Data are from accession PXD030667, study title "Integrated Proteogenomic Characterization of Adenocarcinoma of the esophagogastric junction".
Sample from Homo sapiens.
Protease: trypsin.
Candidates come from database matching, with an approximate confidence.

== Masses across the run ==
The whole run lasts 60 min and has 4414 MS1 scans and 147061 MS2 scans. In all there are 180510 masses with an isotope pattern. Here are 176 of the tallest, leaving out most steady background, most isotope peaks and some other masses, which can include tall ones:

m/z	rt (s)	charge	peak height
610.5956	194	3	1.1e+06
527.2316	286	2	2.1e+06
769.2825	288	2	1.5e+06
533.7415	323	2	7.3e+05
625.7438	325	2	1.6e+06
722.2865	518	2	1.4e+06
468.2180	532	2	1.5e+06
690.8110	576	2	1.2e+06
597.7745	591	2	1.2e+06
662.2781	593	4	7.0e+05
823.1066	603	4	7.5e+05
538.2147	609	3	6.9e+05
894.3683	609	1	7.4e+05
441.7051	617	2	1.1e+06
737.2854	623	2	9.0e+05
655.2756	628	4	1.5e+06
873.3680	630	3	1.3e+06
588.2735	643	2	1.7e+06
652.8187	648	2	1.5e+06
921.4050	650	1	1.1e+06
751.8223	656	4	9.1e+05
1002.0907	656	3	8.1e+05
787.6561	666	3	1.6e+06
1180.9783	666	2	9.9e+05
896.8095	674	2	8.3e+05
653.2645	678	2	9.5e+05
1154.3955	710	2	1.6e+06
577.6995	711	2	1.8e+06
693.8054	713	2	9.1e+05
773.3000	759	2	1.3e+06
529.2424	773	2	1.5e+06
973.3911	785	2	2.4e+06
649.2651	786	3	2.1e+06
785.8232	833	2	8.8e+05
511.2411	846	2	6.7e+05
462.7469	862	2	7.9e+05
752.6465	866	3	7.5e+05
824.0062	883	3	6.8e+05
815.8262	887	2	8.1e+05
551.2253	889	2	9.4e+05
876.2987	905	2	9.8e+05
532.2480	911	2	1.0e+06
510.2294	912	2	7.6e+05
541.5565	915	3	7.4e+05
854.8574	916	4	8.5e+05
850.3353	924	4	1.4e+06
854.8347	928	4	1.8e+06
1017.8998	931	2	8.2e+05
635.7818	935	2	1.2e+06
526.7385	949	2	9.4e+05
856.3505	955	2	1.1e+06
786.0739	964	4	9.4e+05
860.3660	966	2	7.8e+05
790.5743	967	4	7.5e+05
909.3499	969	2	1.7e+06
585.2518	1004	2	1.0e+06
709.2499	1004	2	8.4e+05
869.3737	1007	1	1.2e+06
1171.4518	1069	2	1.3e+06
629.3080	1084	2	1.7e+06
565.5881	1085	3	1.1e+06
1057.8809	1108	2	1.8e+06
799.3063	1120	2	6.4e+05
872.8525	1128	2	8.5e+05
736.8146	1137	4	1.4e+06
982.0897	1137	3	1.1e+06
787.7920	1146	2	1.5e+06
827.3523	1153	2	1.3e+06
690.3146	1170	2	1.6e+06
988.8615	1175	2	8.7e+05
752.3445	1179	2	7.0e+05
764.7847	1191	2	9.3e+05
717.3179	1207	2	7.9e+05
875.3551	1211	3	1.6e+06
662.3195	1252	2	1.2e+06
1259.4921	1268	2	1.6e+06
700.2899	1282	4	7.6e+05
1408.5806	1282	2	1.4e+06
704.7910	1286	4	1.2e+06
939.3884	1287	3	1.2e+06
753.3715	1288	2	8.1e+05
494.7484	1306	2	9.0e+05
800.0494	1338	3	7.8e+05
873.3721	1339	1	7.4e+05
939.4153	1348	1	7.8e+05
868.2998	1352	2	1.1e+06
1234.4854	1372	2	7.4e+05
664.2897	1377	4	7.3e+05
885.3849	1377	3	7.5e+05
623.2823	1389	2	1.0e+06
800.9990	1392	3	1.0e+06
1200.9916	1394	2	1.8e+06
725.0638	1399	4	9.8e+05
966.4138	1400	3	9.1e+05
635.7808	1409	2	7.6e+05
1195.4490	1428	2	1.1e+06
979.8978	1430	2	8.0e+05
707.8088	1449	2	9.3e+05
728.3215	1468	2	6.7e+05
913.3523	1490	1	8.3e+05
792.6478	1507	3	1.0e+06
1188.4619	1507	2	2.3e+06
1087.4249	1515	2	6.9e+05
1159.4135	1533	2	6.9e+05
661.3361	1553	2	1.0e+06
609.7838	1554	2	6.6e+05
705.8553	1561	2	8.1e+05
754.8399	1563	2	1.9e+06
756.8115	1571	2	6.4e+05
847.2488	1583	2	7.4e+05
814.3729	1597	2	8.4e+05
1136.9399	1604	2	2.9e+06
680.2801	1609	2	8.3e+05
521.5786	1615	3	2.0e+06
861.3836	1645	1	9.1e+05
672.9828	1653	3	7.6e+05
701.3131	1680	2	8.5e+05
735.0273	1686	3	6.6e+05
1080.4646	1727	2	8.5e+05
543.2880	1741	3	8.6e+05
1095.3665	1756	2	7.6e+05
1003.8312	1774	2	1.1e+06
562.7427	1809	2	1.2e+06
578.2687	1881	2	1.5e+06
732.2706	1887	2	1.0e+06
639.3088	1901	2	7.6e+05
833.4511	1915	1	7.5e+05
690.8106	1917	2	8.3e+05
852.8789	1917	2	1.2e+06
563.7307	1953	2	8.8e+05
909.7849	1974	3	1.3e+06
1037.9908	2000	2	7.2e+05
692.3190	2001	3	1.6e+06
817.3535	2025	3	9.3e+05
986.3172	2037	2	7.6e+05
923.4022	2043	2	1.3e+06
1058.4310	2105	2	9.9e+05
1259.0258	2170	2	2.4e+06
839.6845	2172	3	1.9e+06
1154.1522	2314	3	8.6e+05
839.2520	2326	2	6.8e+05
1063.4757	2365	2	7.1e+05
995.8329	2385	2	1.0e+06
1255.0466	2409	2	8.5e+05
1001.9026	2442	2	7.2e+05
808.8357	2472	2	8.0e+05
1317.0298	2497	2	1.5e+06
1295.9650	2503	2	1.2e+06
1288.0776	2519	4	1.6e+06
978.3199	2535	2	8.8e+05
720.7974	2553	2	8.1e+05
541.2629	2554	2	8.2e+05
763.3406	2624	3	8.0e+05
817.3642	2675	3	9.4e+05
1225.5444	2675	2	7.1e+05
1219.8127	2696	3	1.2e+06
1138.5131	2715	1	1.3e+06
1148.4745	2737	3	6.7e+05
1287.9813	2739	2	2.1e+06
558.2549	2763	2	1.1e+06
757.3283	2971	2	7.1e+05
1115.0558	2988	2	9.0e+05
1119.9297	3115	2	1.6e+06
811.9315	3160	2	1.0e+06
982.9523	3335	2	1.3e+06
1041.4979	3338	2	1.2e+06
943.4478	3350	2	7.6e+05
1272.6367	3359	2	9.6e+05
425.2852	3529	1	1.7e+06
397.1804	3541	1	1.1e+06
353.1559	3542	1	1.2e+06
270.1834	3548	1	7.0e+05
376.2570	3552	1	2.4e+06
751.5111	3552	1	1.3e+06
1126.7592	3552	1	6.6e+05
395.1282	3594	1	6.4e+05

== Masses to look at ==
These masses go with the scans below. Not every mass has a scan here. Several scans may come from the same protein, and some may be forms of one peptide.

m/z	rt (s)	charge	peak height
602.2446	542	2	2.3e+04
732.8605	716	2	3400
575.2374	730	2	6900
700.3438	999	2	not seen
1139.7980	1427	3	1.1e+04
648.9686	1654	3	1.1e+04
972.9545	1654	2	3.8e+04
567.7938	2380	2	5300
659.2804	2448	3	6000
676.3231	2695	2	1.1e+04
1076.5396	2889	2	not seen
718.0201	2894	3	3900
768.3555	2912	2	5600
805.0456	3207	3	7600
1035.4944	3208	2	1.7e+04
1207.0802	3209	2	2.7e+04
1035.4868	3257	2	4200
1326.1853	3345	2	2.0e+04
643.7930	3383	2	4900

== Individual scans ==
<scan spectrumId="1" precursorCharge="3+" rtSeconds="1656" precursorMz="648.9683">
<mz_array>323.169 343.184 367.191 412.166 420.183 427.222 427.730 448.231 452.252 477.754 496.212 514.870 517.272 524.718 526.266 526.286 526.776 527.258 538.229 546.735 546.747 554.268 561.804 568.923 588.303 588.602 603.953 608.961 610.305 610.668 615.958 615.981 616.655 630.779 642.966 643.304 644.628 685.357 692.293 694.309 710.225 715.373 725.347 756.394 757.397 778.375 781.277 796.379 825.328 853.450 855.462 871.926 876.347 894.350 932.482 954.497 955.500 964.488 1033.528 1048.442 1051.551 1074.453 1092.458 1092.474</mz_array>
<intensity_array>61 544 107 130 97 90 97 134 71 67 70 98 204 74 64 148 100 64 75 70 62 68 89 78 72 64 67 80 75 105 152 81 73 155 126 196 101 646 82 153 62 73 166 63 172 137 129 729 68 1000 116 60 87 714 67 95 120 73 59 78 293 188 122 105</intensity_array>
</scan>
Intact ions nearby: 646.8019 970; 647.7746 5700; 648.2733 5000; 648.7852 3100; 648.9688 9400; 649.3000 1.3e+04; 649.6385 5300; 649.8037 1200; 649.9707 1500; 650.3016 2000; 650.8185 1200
First choice: SDKS(ph)PDLAPTPAPQSTPR - 90%; or S(ph)DKSPDLAPTPAPQSTPR - 5%
Same sequence; the site is what is uncertain.
Peak annotations (top candidate): 588.303 -> y5; 685.357 -> y6; 343.184 -> y6 2+; 756.394 -> y7; 853.450 -> y8; 427.222 -> y8 2+; 954.497 -> y9; 477.754 -> y9 2+; 1051.551 -> y10; 526.286 -> y10 2+; 561.804 -> y11 2+; 871.926 -> y16 2+; 710.225 -> b6; 412.166 -> b7 2+; 894.350 -> b8; 496.212 -> b9 2+; 1092.458 -> b10; 546.735 -> b10 2+; 630.779 -> b12 2+; 1033.528 -> y10-H2O; 517.272 -> y10-H2O 2+; 715.373 -> y14-H2O 2+; 725.347 -> b7-H3PO4; 796.379 -> b8-H3PO4; 876.347 -> b8-H2O; 1074.453 -> b10-H2O; 538.229 -> b10-NH3 2+; 642.966 -> precursor-H2O 3+; 643.304 -> precursor-NH3 3+

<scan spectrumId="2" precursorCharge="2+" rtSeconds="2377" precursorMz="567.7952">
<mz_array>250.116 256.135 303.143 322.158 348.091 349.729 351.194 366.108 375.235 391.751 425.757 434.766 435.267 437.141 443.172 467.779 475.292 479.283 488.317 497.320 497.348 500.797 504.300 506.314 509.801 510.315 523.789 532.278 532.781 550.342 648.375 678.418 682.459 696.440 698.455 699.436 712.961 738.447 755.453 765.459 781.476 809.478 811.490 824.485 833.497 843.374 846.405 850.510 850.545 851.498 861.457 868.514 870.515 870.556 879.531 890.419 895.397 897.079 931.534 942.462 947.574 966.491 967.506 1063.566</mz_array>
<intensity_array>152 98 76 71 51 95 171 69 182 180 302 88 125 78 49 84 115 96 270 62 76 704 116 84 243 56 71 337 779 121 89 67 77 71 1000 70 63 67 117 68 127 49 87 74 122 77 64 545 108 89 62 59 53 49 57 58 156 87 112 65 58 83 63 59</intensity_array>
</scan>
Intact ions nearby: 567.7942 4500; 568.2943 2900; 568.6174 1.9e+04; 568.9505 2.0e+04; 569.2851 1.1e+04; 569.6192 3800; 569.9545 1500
First choice: APST(ph)PLLTVR - 75%; or APS(ph)TPLLTVR - 25%
Same sequence; the site is what is uncertain.
Peak annotations (top candidate): 375.235 -> y3; 488.317 -> y4; 698.455 -> y6; 349.729 -> y6 2+; 966.491 -> y8; 1063.566 -> y9; 532.278 -> y9 2+; 437.141 -> b4; 861.457 -> y7-H2O; 868.514 -> y8-H3PO4; 434.766 -> y8-H3PO4 2+; 942.462 -> b9-H2O

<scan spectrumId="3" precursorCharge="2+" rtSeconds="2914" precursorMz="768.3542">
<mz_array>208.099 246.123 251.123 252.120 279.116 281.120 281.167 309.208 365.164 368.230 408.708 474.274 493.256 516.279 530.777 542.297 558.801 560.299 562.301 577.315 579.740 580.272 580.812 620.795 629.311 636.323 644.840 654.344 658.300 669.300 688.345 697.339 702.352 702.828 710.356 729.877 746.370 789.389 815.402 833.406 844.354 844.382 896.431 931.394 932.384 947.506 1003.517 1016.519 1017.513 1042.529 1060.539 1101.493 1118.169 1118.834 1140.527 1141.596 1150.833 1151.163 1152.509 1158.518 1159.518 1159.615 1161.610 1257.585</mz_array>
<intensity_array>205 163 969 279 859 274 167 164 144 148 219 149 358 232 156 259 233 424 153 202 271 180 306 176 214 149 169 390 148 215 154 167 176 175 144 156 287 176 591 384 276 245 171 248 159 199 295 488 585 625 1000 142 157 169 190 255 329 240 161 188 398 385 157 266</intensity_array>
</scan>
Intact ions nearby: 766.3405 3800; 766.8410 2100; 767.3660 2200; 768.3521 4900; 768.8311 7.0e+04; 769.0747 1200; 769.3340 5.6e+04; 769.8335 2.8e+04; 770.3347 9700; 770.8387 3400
First choice: MFVGGLSWDTS(ph)KK - 60%; or MFVGGLSWDT(ph)SKK - 35%
Same sequence; the site is what is uncertain.
Peak annotations (top candidate): 844.354 -> y6; 931.394 -> y7; 1101.493 -> y9; 1158.518 -> y10; 1257.585 -> y11; 702.828 -> y12 2+; 279.116 -> b2; 560.299 -> y5-H3PO4; 833.406 -> y7-H3PO4; 1003.517 -> y9-H3PO4; 1060.539 -> y10-H3PO4; 530.777 -> y10-H3PO4 2+; 1159.615 -> y11-H3PO4; 251.123 -> a2

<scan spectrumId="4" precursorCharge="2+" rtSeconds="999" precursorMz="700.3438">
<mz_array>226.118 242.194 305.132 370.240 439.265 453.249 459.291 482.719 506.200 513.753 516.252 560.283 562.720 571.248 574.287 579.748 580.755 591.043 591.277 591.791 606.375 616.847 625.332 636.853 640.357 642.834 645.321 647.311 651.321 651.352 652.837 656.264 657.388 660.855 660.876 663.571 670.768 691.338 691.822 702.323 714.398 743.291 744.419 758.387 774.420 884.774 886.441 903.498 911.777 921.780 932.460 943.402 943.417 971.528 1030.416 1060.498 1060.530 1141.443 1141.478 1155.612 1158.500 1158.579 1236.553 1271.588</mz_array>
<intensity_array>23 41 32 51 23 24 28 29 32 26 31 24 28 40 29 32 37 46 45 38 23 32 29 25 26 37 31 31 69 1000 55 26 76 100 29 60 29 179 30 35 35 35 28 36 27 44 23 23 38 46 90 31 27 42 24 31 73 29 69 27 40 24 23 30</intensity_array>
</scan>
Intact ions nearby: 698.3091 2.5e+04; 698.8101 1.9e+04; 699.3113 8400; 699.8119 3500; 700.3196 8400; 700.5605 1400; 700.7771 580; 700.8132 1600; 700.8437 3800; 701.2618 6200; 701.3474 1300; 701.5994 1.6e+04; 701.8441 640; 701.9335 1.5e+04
First choice: KIQSSLSSAS(ph)PSK - 50%; or KIQSSLSSASPS(ph)K - 30%; or KIQSSLSS(ph)ASPSK - 15%
Same sequence; the site is what is uncertain.
Peak annotations (top candidate): 656.264 -> y6; 743.291 -> y7; 943.417 -> y9; 1158.500 -> y11; 579.748 -> y11 2+; 1271.588 -> y12; 370.240 -> b3; 657.388 -> b6; 744.419 -> b7; 645.321 -> y7-H3PO4; 758.387 -> y8-H3PO4; 932.460 -> y10-H3PO4; 1060.530 -> y11-H3PO4; 1141.478 -> y11-NH3; 571.248 -> y11-NH3 2+; 439.265 -> b4-H2O; 640.357 -> b6-NH3; 971.528 -> b10-H3PO4; 1155.612 -> b12-H3PO4; 1236.553 -> b12-NH3; 651.352 -> precursor-H3PO4 2+; 691.338 -> precursor-H2O 2+; 691.822 -> precursor-NH3 2+

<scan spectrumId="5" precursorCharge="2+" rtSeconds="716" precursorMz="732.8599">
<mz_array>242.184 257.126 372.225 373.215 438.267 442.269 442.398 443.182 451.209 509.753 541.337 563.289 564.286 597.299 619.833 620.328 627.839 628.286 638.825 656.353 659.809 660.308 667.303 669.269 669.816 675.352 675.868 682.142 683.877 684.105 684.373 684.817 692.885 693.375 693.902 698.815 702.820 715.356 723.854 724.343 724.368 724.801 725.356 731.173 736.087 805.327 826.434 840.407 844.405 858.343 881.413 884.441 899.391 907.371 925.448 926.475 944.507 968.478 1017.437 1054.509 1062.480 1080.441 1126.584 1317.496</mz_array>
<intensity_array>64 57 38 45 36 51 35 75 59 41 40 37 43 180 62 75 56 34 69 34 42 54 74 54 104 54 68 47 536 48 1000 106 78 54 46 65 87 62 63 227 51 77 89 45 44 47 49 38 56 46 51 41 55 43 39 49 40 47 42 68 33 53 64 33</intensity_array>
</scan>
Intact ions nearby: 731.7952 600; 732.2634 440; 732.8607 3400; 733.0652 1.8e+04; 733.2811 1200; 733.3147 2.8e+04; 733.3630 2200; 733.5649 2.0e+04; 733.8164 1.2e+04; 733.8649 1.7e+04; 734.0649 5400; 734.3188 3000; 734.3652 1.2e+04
First choice: LKAEVDNRS(ph)PQK - 99%
Peak annotations: 372.225 -> y3; 242.184 -> b2; 442.269 -> b4; 541.337 -> b5; 656.353 -> b6; 659.809 -> b11 2+; 907.371 -> y7-NH3; 1054.509 -> y9-H3PO4; 563.289 -> y10-H3PO4 2+; 683.877 -> precursor-H3PO4 2+; 723.854 -> precursor-H2O 2+; 724.343 -> precursor-NH3 2+; 660.308 -> b11 2+ isotope

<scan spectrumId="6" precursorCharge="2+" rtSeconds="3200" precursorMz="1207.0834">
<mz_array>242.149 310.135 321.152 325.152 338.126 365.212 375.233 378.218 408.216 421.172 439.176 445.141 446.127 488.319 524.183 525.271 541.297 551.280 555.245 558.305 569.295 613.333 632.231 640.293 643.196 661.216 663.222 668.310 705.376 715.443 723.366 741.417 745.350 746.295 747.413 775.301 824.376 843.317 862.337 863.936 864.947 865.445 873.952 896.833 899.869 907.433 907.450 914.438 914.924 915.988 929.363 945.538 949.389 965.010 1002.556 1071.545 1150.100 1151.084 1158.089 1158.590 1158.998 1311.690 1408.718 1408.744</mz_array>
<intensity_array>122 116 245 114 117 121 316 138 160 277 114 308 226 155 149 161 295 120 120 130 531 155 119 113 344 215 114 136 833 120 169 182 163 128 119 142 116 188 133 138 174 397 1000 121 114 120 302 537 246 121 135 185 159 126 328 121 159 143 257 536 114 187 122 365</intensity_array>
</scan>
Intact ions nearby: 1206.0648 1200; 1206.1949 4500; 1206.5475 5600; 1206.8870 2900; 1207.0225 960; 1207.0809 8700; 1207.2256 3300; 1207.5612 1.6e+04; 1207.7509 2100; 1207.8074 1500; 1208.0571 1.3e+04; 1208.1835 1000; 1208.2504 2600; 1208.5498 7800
First choice: GESLS(ph)LPGPSPPPDGTEQVIISR - 80%; or another sequence or form - 20%
Peak annotations: 375.233 -> y3; 488.319 -> y4; 715.443 -> y6; 945.538 -> y8; 1002.556 -> y9; 1311.690 -> y12; 1408.744 -> y13; 873.952 -> y17 2+; 864.947 -> y17-H2O 2+; 865.445 -> y17-NH3 2+; 965.010 -> y19-H3PO4 2+; 569.295 -> b6-H3PO4; 723.366 -> b8-H3PO4; 907.450 -> b10-H3PO4; 1158.089 -> precursor-H3PO4 2+; 1158.590 -> precursor-H3PO4 2+ isotope

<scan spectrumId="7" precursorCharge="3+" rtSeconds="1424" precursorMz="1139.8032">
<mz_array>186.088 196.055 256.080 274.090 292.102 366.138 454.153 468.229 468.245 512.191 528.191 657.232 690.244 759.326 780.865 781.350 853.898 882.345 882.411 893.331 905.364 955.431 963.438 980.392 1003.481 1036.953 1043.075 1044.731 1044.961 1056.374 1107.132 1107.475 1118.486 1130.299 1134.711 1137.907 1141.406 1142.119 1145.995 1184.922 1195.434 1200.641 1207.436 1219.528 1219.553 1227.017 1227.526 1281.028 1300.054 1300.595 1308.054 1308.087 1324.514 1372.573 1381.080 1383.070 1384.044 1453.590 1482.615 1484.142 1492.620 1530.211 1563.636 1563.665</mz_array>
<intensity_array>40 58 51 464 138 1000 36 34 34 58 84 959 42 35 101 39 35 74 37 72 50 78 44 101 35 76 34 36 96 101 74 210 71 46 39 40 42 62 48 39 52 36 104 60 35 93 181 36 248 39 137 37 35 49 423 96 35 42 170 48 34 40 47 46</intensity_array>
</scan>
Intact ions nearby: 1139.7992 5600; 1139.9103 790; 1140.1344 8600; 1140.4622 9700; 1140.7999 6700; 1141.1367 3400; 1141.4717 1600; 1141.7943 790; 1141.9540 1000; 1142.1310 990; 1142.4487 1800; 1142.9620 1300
First choice: none found

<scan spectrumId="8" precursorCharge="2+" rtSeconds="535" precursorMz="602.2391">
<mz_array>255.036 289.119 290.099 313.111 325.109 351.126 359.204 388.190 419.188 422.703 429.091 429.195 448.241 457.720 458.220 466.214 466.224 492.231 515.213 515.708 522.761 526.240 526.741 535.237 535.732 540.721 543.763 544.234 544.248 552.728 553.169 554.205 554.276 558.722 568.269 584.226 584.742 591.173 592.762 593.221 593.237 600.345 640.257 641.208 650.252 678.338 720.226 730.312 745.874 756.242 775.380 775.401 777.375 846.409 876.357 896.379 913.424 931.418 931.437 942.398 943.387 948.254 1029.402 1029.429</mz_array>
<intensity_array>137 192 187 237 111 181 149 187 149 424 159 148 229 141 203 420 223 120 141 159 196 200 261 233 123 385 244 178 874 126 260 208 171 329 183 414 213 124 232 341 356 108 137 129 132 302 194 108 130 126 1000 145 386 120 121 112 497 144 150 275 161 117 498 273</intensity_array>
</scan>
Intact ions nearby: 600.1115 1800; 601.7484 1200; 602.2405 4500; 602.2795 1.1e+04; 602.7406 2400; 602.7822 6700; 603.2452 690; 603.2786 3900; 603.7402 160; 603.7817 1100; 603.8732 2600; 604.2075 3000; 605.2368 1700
First choice: SSSS(ph)PTEATEK - 95%
Peak annotations: 448.241 -> y4; 678.338 -> y6; 775.380 -> y7; 388.190 -> y7 2+; 942.398 -> y8; 1029.402 -> y9; 515.213 -> y9 2+; 558.722 -> y10 2+; 756.242 -> b7; 422.703 -> y8-H3PO4 2+; 931.437 -> y9-H3PO4; 466.224 -> y9-H3PO4 2+; 593.237 -> precursor-H2O 2+

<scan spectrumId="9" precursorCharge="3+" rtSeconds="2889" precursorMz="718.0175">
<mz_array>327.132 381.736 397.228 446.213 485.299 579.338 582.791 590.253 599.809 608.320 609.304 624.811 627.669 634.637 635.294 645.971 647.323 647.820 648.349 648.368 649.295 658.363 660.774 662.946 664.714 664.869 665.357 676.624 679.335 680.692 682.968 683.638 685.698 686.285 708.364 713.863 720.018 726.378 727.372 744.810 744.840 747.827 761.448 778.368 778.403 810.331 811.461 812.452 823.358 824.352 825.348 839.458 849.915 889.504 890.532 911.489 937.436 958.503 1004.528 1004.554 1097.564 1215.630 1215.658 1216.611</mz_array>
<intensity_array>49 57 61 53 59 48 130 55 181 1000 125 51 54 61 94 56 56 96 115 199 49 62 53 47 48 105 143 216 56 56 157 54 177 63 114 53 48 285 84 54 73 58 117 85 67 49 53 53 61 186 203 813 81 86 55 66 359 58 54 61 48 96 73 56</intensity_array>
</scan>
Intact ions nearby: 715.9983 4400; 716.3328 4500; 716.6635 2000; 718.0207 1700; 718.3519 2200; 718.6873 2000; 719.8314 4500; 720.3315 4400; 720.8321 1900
First choice: AS(ph)DKQTLLPNDQLYQPLK - 60%; or ASDKQT(ph)LLPNDQLYQPLK - 30%
Same sequence; the site is what is uncertain.
Peak annotations (top candidate): 485.299 -> y4; 648.368 -> y5; 761.448 -> y6; 889.504 -> y7; 1004.554 -> y8; 1215.630 -> y10; 608.320 -> y10 2+; 664.869 -> y11 2+; 824.352 -> b7; 937.436 -> b8; 599.809 -> y10-NH3 2+; 726.378 -> b7-H3PO4; 839.458 -> b8-H3PO4; 647.323 -> b12-H3PO4 2+

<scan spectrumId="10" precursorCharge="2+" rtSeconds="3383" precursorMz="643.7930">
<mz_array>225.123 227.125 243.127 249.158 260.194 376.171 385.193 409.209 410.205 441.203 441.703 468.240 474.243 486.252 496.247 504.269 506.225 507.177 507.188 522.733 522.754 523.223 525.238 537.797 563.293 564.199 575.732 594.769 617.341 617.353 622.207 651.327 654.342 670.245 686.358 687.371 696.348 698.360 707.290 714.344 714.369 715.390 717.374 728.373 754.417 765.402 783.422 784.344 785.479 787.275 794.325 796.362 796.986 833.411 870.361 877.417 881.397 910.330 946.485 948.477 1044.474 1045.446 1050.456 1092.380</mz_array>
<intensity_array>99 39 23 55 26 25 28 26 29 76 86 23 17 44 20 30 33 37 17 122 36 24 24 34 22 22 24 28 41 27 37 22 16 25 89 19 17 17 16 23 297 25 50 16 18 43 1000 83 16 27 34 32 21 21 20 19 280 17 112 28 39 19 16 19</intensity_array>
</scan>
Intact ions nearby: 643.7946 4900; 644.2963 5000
First choice: (ac)-SLYPS(ph)LEDLK - 99%
Peak annotations: 260.194 -> y2; 504.269 -> y4; 617.353 -> y5; 784.344 -> y6; 881.397 -> y7; 441.203 -> y7 2+; 1044.474 -> y8; 522.733 -> y8 2+; 670.245 -> b5; 486.252 -> y4-H2O; 783.422 -> y7-H3PO4; 946.485 -> y8-H3PO4; 225.123 -> b2-H2O; 622.207 -> int PS(ph)LED

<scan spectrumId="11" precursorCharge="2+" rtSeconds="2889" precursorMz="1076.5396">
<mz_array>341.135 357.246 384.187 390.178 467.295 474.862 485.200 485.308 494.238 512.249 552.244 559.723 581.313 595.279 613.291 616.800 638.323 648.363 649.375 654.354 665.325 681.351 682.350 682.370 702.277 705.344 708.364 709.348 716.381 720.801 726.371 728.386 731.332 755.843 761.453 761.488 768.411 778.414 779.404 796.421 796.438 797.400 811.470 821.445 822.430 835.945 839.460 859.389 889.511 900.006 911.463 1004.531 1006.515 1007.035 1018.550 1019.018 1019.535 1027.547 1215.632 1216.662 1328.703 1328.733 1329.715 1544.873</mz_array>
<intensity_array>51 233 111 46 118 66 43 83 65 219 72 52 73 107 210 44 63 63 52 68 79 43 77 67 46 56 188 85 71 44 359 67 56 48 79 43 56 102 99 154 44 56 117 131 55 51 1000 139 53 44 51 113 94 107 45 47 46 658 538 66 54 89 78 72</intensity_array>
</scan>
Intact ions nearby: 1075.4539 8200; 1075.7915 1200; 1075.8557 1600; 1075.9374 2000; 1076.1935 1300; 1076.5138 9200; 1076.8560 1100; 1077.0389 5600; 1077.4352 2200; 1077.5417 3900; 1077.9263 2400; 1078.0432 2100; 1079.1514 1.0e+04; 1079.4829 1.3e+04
First choice: AS(ph)DKQTLLPNDQLYQPLK - 80%; or ASDKQT(ph)LLPNDQLYQPLK - 20%
Same sequence; the site is what is uncertain.
Peak annotations (top candidate): 357.246 -> y3; 485.308 -> y4; 648.363 -> y5; 761.453 -> y6; 889.511 -> y7; 1004.531 -> y8; 1215.632 -> y10; 1328.733 -> y11; 835.945 -> y14 2+; 900.006 -> y15 2+; 467.295 -> y4-H2O; 384.187 -> b4-H3PO4; 512.249 -> b5-H3PO4; 613.291 -> b6-H3PO4; 726.371 -> b7-H3PO4; 839.460 -> b8-H3PO4; 1027.547 -> precursor-H3PO4 2+; 731.332 -> int PNDQLY

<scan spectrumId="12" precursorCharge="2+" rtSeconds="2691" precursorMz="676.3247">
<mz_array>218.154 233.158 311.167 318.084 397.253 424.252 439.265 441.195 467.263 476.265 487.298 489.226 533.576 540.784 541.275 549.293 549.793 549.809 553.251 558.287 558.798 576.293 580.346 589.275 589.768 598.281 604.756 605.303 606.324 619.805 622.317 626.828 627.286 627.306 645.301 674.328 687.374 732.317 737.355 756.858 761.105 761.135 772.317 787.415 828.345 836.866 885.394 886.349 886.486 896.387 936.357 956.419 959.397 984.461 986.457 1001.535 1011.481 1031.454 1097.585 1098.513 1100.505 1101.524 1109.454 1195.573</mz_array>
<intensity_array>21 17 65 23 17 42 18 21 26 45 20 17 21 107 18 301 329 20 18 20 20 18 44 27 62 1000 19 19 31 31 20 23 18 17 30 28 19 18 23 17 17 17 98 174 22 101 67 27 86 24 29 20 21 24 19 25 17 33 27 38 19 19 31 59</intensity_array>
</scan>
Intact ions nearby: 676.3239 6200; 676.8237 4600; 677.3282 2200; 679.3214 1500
First choice: GVPNVIS(ph)EDTLK - 95%
Peak annotations: 476.265 -> y4; 605.303 -> y5; 772.317 -> y6; 885.394 -> y7; 984.461 -> y8; 1098.513 -> y9; 1195.573 -> y10; 598.281 -> y10 2+; 467.263 -> b5; 580.346 -> b6; 674.328 -> y6-H3PO4; 787.415 -> y7-H3PO4; 886.486 -> y8-H3PO4; 1097.585 -> y10-H3PO4; 549.293 -> y10-H3PO4 2+; 589.275 -> y10-H2O 2+; 589.768 -> y10-NH3 2+; 439.265 -> a5; 424.252 -> int PNVI; 549.793 -> y10-H3PO4 2+ isotope

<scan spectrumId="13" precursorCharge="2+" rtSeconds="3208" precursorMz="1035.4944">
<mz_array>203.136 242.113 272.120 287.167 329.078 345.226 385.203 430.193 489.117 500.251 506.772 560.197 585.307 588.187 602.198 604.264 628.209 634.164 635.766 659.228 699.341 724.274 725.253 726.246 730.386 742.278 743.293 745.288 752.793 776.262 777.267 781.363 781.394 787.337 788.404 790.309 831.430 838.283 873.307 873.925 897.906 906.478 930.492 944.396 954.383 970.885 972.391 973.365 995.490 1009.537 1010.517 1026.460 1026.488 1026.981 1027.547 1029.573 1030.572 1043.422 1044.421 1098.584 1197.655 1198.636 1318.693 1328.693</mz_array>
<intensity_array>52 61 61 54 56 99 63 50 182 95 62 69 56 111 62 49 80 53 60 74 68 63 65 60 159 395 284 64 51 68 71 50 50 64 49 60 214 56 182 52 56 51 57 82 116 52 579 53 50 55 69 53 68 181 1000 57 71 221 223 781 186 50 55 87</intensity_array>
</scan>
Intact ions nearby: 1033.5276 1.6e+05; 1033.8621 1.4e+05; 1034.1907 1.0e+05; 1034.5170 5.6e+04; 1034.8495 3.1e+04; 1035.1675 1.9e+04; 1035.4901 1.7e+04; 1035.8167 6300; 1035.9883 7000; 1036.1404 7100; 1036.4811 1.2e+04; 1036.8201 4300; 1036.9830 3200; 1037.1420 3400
First choice: PSSINY(ph)MVAPVTGNDVGIR - 99%
Peak annotations: 345.226 -> y3; 730.386 -> y7; 831.430 -> y8; 930.492 -> y9; 1027.547 -> y10; 1098.584 -> y11; 1197.655 -> y12; 1328.693 -> y13; 272.120 -> b3; 385.203 -> b4; 742.278 -> b6; 873.307 -> b7; 972.391 -> b8; 1043.422 -> b9; 1009.537 -> y10-H2O; 1010.517 -> y10-NH3; 724.274 -> b6-H2O; 725.253 -> b6-NH3; 954.383 -> b8-H2O; 944.396 -> a8; 1026.488 -> precursor-H2O 2+; 1026.981 -> precursor-NH3 2+; 489.117 -> int NY(ph)M; 588.187 -> int NY(ph)MV; 602.198 -> int INY(ph)M; 1044.421 -> b9 isotope

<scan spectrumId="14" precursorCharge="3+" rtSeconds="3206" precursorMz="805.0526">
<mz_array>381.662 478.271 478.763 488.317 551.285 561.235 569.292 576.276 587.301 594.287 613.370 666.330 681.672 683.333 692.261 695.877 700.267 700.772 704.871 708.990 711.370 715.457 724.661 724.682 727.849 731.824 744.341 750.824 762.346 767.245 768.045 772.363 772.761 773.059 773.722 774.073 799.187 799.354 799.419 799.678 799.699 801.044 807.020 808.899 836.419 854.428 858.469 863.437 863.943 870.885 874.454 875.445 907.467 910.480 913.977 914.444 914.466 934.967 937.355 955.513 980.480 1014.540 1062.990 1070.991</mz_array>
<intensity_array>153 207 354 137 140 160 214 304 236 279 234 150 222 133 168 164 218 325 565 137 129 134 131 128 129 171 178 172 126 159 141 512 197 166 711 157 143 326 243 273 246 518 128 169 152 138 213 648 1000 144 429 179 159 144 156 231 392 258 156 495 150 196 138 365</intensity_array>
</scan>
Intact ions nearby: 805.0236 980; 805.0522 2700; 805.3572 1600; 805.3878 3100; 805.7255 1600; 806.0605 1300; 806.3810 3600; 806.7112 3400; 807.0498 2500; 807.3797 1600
First choice: GESLSLPGPS(ph)PPPDGTEQVIISR - 40%; or GESLSLPGPSPPPDGT(ph)EQVIISR - 10%; or GESLS(ph)LPGPSPPPDGTEQVIISR - 10%; or another sequence or form - 40%
Same sequence; the site is what is uncertain.
Peak annotations (top candidate): 488.317 -> y4; 715.457 -> y6; 704.871 -> y13 2+; 587.301 -> b6; 695.877 -> y13-H2O 2+; 569.292 -> b6-H2O; 907.467 -> b10-H3PO4

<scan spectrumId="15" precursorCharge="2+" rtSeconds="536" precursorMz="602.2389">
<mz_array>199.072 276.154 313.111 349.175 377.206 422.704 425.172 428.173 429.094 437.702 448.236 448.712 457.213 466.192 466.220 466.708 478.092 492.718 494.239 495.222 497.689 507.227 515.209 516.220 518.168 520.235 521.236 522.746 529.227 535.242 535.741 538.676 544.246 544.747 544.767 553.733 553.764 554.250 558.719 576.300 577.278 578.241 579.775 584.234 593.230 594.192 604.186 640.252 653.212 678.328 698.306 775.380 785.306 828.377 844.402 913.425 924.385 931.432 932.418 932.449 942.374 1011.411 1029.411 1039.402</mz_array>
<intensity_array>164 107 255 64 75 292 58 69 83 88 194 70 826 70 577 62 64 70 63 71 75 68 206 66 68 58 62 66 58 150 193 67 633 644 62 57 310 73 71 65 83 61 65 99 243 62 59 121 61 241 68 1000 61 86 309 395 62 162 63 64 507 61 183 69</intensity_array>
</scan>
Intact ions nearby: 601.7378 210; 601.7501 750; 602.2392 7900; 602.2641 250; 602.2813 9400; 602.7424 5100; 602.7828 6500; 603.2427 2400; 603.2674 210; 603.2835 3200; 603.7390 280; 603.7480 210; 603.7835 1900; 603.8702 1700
Same precursor as scan 8 and at about the same time. Shared peaks include scan 8's y4, y6, y7, y9, y9 2+ and y10 2+.
First choice: SSSS(ph)PTEATEK - 99%
Peak annotations: 276.154 -> y2; 377.206 -> y3; 448.236 -> y4; 577.278 -> y5; 678.328 -> y6; 775.380 -> y7; 942.374 -> y8; 1029.411 -> y9; 515.209 -> y9 2+; 558.719 -> y10 2+; 429.094 -> b4; 844.402 -> y8-H3PO4; 924.385 -> y8-H2O; 422.704 -> y8-H3PO4 2+; 931.432 -> y9-H3PO4; 1011.411 -> y9-H2O; 466.220 -> y9-H3PO4 2+; 428.173 -> b5-H3PO4; 529.227 -> b6-H3PO4; 593.230 -> precursor-H2O 2+

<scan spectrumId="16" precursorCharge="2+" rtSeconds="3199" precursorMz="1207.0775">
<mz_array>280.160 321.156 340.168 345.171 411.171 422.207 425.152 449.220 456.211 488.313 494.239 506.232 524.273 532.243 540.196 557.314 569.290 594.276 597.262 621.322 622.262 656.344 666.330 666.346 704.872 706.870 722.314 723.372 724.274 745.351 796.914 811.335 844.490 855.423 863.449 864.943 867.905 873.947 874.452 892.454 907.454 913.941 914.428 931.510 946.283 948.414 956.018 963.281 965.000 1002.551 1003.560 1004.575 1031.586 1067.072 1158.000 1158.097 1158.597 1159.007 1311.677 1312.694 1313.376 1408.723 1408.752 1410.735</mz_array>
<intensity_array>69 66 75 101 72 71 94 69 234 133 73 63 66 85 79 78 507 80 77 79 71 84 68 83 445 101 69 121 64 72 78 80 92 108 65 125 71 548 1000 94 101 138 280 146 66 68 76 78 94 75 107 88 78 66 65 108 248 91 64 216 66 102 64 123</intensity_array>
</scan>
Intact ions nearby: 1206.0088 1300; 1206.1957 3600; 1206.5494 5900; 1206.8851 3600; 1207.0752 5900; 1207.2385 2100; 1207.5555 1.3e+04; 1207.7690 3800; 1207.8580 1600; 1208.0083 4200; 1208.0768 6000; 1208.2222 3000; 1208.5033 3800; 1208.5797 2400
First choice: GESLS(ph)LPGPSPPPDGTEQVIISR - 80%; or GESLSLPGPS(ph)PPPDGTEQVIISR - 5%; or another sequence or form - 15%
Same sequence; the site is what is uncertain.
Peak annotations (top candidate): 488.313 -> y4; 844.490 -> y7; 1002.551 -> y9; 1311.677 -> y12; 656.344 -> y12 2+; 1408.752 -> y13; 704.872 -> y13 2+; 796.914 -> y15 2+; 873.947 -> y17 2+; 864.943 -> y17-H2O 2+; 965.000 -> y19-H3PO4 2+; 456.211 -> b5-H3PO4; 569.290 -> b6-H3PO4; 666.346 -> b7-H3PO4; 723.372 -> b8-H3PO4; 907.454 -> b10-H3PO4; 1158.097 -> precursor-H3PO4 2+; 874.452 -> y17 2+ isotope; 1158.597 -> precursor-H3PO4 2+ isotope

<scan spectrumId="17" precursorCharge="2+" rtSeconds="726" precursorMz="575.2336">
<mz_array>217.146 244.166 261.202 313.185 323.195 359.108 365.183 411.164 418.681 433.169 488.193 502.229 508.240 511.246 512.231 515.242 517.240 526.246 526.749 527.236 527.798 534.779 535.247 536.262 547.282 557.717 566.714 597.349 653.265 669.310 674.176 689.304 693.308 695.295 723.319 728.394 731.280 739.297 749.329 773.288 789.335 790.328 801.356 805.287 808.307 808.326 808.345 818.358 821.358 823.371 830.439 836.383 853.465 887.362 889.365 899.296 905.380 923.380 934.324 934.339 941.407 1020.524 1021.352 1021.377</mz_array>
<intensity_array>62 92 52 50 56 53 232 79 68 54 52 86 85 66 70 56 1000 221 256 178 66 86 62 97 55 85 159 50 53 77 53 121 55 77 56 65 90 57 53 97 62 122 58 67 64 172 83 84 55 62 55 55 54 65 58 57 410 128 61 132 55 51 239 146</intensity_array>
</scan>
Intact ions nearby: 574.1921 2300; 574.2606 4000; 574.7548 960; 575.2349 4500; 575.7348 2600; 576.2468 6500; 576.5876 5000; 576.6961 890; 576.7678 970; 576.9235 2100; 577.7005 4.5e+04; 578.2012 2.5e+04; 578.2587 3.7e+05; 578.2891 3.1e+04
First choice: KSEC(cam)FSS(ph)PK - 98%
Peak annotations: 244.166 -> y2; 411.164 -> y3; 805.287 -> y6; 934.339 -> y7; 1021.377 -> y8; 739.297 -> b6; 313.185 -> y3-H3PO4; 547.282 -> y5-H3PO4; 418.681 -> y7-H3PO4 2+; 923.380 -> y8-H3PO4; 808.326 -> b7-H3PO4; 905.380 -> b8-H3PO4; 526.246 -> precursor-H3PO4 2+; 566.714 -> precursor-NH3 2+; 526.749 -> precursor-H3PO4 2+ isotope

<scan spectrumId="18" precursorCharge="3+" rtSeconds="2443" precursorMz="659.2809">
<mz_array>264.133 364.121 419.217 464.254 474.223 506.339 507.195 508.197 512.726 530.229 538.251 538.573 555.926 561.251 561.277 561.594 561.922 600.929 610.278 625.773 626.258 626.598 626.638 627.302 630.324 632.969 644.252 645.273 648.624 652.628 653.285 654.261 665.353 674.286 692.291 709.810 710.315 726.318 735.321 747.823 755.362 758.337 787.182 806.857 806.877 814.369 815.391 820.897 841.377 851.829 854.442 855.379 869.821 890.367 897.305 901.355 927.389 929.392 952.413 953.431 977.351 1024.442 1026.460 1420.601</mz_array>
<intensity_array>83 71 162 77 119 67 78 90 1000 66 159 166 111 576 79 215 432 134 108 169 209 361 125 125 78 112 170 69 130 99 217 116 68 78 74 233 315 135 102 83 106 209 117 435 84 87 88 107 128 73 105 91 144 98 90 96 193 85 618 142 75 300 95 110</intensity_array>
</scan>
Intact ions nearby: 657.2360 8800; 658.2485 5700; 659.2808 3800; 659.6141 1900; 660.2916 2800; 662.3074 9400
First choice: VPS(ph)PPPAPEPPWHC(cam)GDR - 99%
Peak annotations: 507.195 -> y4; 644.252 -> y5; 927.389 -> y7; 1024.442 -> y8; 512.726 -> y8 2+; 625.773 -> y10 2+; 709.810 -> y12 2+; 758.337 -> y13 2+; 806.877 -> y14 2+; 890.367 -> y15 2+; 364.121 -> b3; 726.318 -> b7; 952.413 -> b9; 735.321 -> b13 2+; 901.355 -> b16 2+; 626.258 -> y5-H2O; 841.377 -> y15-H3PO4 2+; 854.442 -> b9-H3PO4; 626.638 -> precursor-H3PO4 3+; 653.285 -> precursor-H2O 3+; 710.315 -> y12 2+ isotope

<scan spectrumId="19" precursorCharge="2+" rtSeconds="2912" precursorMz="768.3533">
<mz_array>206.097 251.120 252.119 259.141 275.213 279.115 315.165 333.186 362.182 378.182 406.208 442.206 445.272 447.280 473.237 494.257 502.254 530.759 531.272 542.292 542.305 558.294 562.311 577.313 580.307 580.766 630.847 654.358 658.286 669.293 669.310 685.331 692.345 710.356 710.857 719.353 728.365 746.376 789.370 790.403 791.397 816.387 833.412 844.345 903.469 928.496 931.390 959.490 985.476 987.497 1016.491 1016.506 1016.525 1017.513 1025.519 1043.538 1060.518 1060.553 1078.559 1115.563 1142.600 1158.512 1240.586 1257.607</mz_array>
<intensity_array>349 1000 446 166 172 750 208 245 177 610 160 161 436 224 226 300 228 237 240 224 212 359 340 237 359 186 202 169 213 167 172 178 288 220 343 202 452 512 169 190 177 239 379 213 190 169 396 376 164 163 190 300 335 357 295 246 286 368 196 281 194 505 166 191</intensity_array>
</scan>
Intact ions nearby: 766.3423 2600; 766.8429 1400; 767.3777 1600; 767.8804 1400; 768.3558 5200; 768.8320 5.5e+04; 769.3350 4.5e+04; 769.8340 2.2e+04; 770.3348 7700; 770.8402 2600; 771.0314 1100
First choice: MFVGGLSWDTS(ph)KK - 95%
Peak annotations: 275.213 -> y2; 442.206 -> y3; 658.286 -> y5; 844.345 -> y6; 931.390 -> y7; 1158.512 -> y10; 1257.607 -> y11; 279.115 -> b2; 378.182 -> b3; 692.345 -> b7; 445.272 -> y4-H3PO4; 746.376 -> y6-H3PO4; 833.412 -> y7-H3PO4; 1060.553 -> y10-H3PO4; 580.307 -> y11-H3PO4 2+; 251.120 -> a2; 719.353 -> precursor-H3PO4 2+; 315.165 -> int GGLS

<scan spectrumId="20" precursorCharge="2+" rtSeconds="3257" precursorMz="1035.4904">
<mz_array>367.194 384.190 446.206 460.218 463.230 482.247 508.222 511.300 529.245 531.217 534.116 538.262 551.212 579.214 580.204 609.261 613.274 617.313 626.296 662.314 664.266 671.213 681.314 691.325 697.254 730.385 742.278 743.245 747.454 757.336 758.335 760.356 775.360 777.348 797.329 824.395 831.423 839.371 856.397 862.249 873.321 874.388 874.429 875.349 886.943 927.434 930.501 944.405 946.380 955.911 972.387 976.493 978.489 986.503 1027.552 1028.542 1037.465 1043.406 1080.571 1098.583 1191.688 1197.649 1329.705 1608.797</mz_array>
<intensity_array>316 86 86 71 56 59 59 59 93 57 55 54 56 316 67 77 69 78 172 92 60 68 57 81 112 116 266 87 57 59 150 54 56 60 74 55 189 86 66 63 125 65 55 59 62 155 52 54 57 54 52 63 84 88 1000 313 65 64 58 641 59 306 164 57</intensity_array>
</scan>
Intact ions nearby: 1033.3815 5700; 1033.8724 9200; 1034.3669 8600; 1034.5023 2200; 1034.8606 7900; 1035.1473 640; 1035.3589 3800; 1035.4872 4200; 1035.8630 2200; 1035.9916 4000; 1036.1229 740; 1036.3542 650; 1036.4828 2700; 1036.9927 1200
First choice: PS(ph)SINYMVAPVTGNDVGIR - 50%; or PSS(ph)INYMVAPVTGNDVGIR - 40%; or PSSINY(ph)MVAPVTGNDVGIR - 5%
Same sequence; the site is what is uncertain.
Peak annotations (top candidate): 730.385 -> y7; 831.423 -> y8; 930.501 -> y9; 1027.552 -> y10; 1098.583 -> y11; 1197.649 -> y12; 579.214 -> b5; 742.278 -> b6; 873.321 -> b7; 972.387 -> b8; 1043.406 -> b9; 1080.571 -> y11-H2O; 367.194 -> b4-H3PO4; 775.360 -> b7-H3PO4; 874.429 -> b8-H3PO4; 986.503 -> precursor-H3PO4 2+; 508.222 -> int NYMV

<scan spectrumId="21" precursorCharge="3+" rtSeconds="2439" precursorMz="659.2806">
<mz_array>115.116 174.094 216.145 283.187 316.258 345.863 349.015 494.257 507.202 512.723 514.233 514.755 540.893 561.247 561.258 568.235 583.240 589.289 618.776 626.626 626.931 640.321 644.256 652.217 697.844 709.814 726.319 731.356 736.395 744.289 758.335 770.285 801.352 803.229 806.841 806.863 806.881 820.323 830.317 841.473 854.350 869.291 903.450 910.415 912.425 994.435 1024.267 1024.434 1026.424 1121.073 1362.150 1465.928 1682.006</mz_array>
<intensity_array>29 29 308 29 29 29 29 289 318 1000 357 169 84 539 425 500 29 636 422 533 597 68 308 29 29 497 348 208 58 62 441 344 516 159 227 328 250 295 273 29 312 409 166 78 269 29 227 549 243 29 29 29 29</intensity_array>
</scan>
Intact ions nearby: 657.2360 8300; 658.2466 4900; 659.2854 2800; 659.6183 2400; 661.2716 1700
The same precursor as scan 18 and at about the same time. Recurring here: that scan's b7, y4, y5, y8, y8 2+, y12 2+, y13 2+ and y14 2+.
First choice: VPS(ph)PPPAPEPPWHC(cam)GDR - 90%
Peak annotations: 507.202 -> y4; 644.256 -> y5; 1024.434 -> y8; 512.723 -> y8 2+; 709.814 -> y12 2+; 758.335 -> y13 2+; 806.863 -> y14 2+; 726.319 -> b7; 568.235 -> y9-H2O 2+; 626.626 -> precursor-H3PO4 3+

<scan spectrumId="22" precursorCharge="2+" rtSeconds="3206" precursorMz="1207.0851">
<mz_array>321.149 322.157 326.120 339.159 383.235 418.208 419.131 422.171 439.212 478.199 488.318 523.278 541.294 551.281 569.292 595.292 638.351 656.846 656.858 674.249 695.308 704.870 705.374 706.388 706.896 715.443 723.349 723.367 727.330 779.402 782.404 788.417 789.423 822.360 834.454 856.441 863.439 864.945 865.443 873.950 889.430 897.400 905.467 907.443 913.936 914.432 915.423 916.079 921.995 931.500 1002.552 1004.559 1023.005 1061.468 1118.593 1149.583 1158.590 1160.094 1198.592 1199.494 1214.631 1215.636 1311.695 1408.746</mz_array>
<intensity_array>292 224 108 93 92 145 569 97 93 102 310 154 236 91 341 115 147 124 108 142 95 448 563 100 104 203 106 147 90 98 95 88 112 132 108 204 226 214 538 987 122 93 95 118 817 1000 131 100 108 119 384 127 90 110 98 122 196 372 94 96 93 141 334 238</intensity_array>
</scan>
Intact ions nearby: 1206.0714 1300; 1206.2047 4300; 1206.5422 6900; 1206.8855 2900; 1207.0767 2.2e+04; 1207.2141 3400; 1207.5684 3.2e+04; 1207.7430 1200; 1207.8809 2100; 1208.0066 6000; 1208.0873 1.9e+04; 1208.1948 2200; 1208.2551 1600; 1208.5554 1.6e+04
First choice: GESLSLPGPS(ph)PPPDGTEQVIISR - 40%; or GESLS(ph)LPGPSPPPDGTEQVIISR - 40%; or GES(ph)LSLPGPSPPPDGTEQVIISR - 5%
Same sequence; the site is what is uncertain.
Peak annotations (top candidate): 488.318 -> y4; 715.443 -> y6; 1002.552 -> y9; 1214.631 -> y11; 1311.695 -> y12; 1408.746 -> y13; 704.870 -> y13 2+; 913.936 -> y17 2+; 864.945 -> y17-H3PO4 2+; 569.292 -> b6-H2O; 723.367 -> b8-H2O; 907.443 -> b10-H3PO4; 419.131 -> int PGPS(ph); 705.374 -> y13 2+ isotope; 914.432 -> y17 2+ isotope

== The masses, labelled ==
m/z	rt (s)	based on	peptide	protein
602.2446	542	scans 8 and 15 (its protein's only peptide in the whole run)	SSSS(ph)PTEATEK	MRC2 (rests on one peptide)
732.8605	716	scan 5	LKAEVDNRS(ph)PQK	OBI1
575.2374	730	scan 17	KSEC(cam)FSS(ph)PK	OBI1
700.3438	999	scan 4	KIQSSLSSAS(ph)PSK (site uncertain)	OBI1
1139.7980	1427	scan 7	unknown	-
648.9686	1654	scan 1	SDKS(ph)PDLAPTPAPQSTPR (site uncertain)	EIF2A
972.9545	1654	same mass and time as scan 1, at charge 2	SDKS(ph)PDLAPTPAPQSTPR (site uncertain)	EIF2A
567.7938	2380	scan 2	APST(ph)PLLTVR (site uncertain)	EIF2A
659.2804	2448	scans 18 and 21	VPS(ph)PPPAPEPPWHC(cam)GDR	KHNYN
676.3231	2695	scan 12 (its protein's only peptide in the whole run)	GVPNVIS(ph)EDTLK	FHIP2A (rests on one peptide)
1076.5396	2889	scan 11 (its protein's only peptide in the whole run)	AS(ph)DKQTLLPNDQLYQPLK (site uncertain)	CD3G (rests on one peptide)
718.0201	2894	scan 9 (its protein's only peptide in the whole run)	AS(ph)DKQTLLPNDQLYQPLK (site uncertain)	CD3G (rests on one peptide)
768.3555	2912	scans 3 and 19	MFVGGLSWDTS(ph)KK	HNRNPAB (or a close relative)
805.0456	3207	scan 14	GESLSLPGPS(ph)PPPDGTEQVIISR (only a guess)	NIBAN1, if the peptide is right
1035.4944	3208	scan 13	PSSINY(ph)MVAPVTGNDVGIR	SDCBP
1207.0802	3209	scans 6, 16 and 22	GESLS(ph)LPGPSPPPDGTEQVIISR (uncertain)	NIBAN1, if the peptide is right
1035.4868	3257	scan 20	PS(ph)SINYMVAPVTGNDVGIR (site uncertain)	SDCBP
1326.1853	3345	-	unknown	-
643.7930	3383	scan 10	(ac)-SLYPS(ph)LEDLK	SDCBP (or a close relative)

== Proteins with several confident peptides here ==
- Scans 1 and 2: 2 peptides of Eukaryotic translation initiation factor 2A (EIF2A, Q9BY44). These scans cover residues 2-11 and 503-520 of its 585 residues.
- Scans 4, 5 and 17: 3 peptides of ORC ubiquitin ligase 1 (OBI1, Q5W0B1). These scans cover residues 202-213, 455-463 and 710-722 of its 726 residues.
- Scans 10, 13 and 20: 2 peptides of Syntenin-1 (SDCBP, O00560). These scans cover residues 2-11 and 86-104 of its 298 residues. 1 of the peptides could also come from a close relative.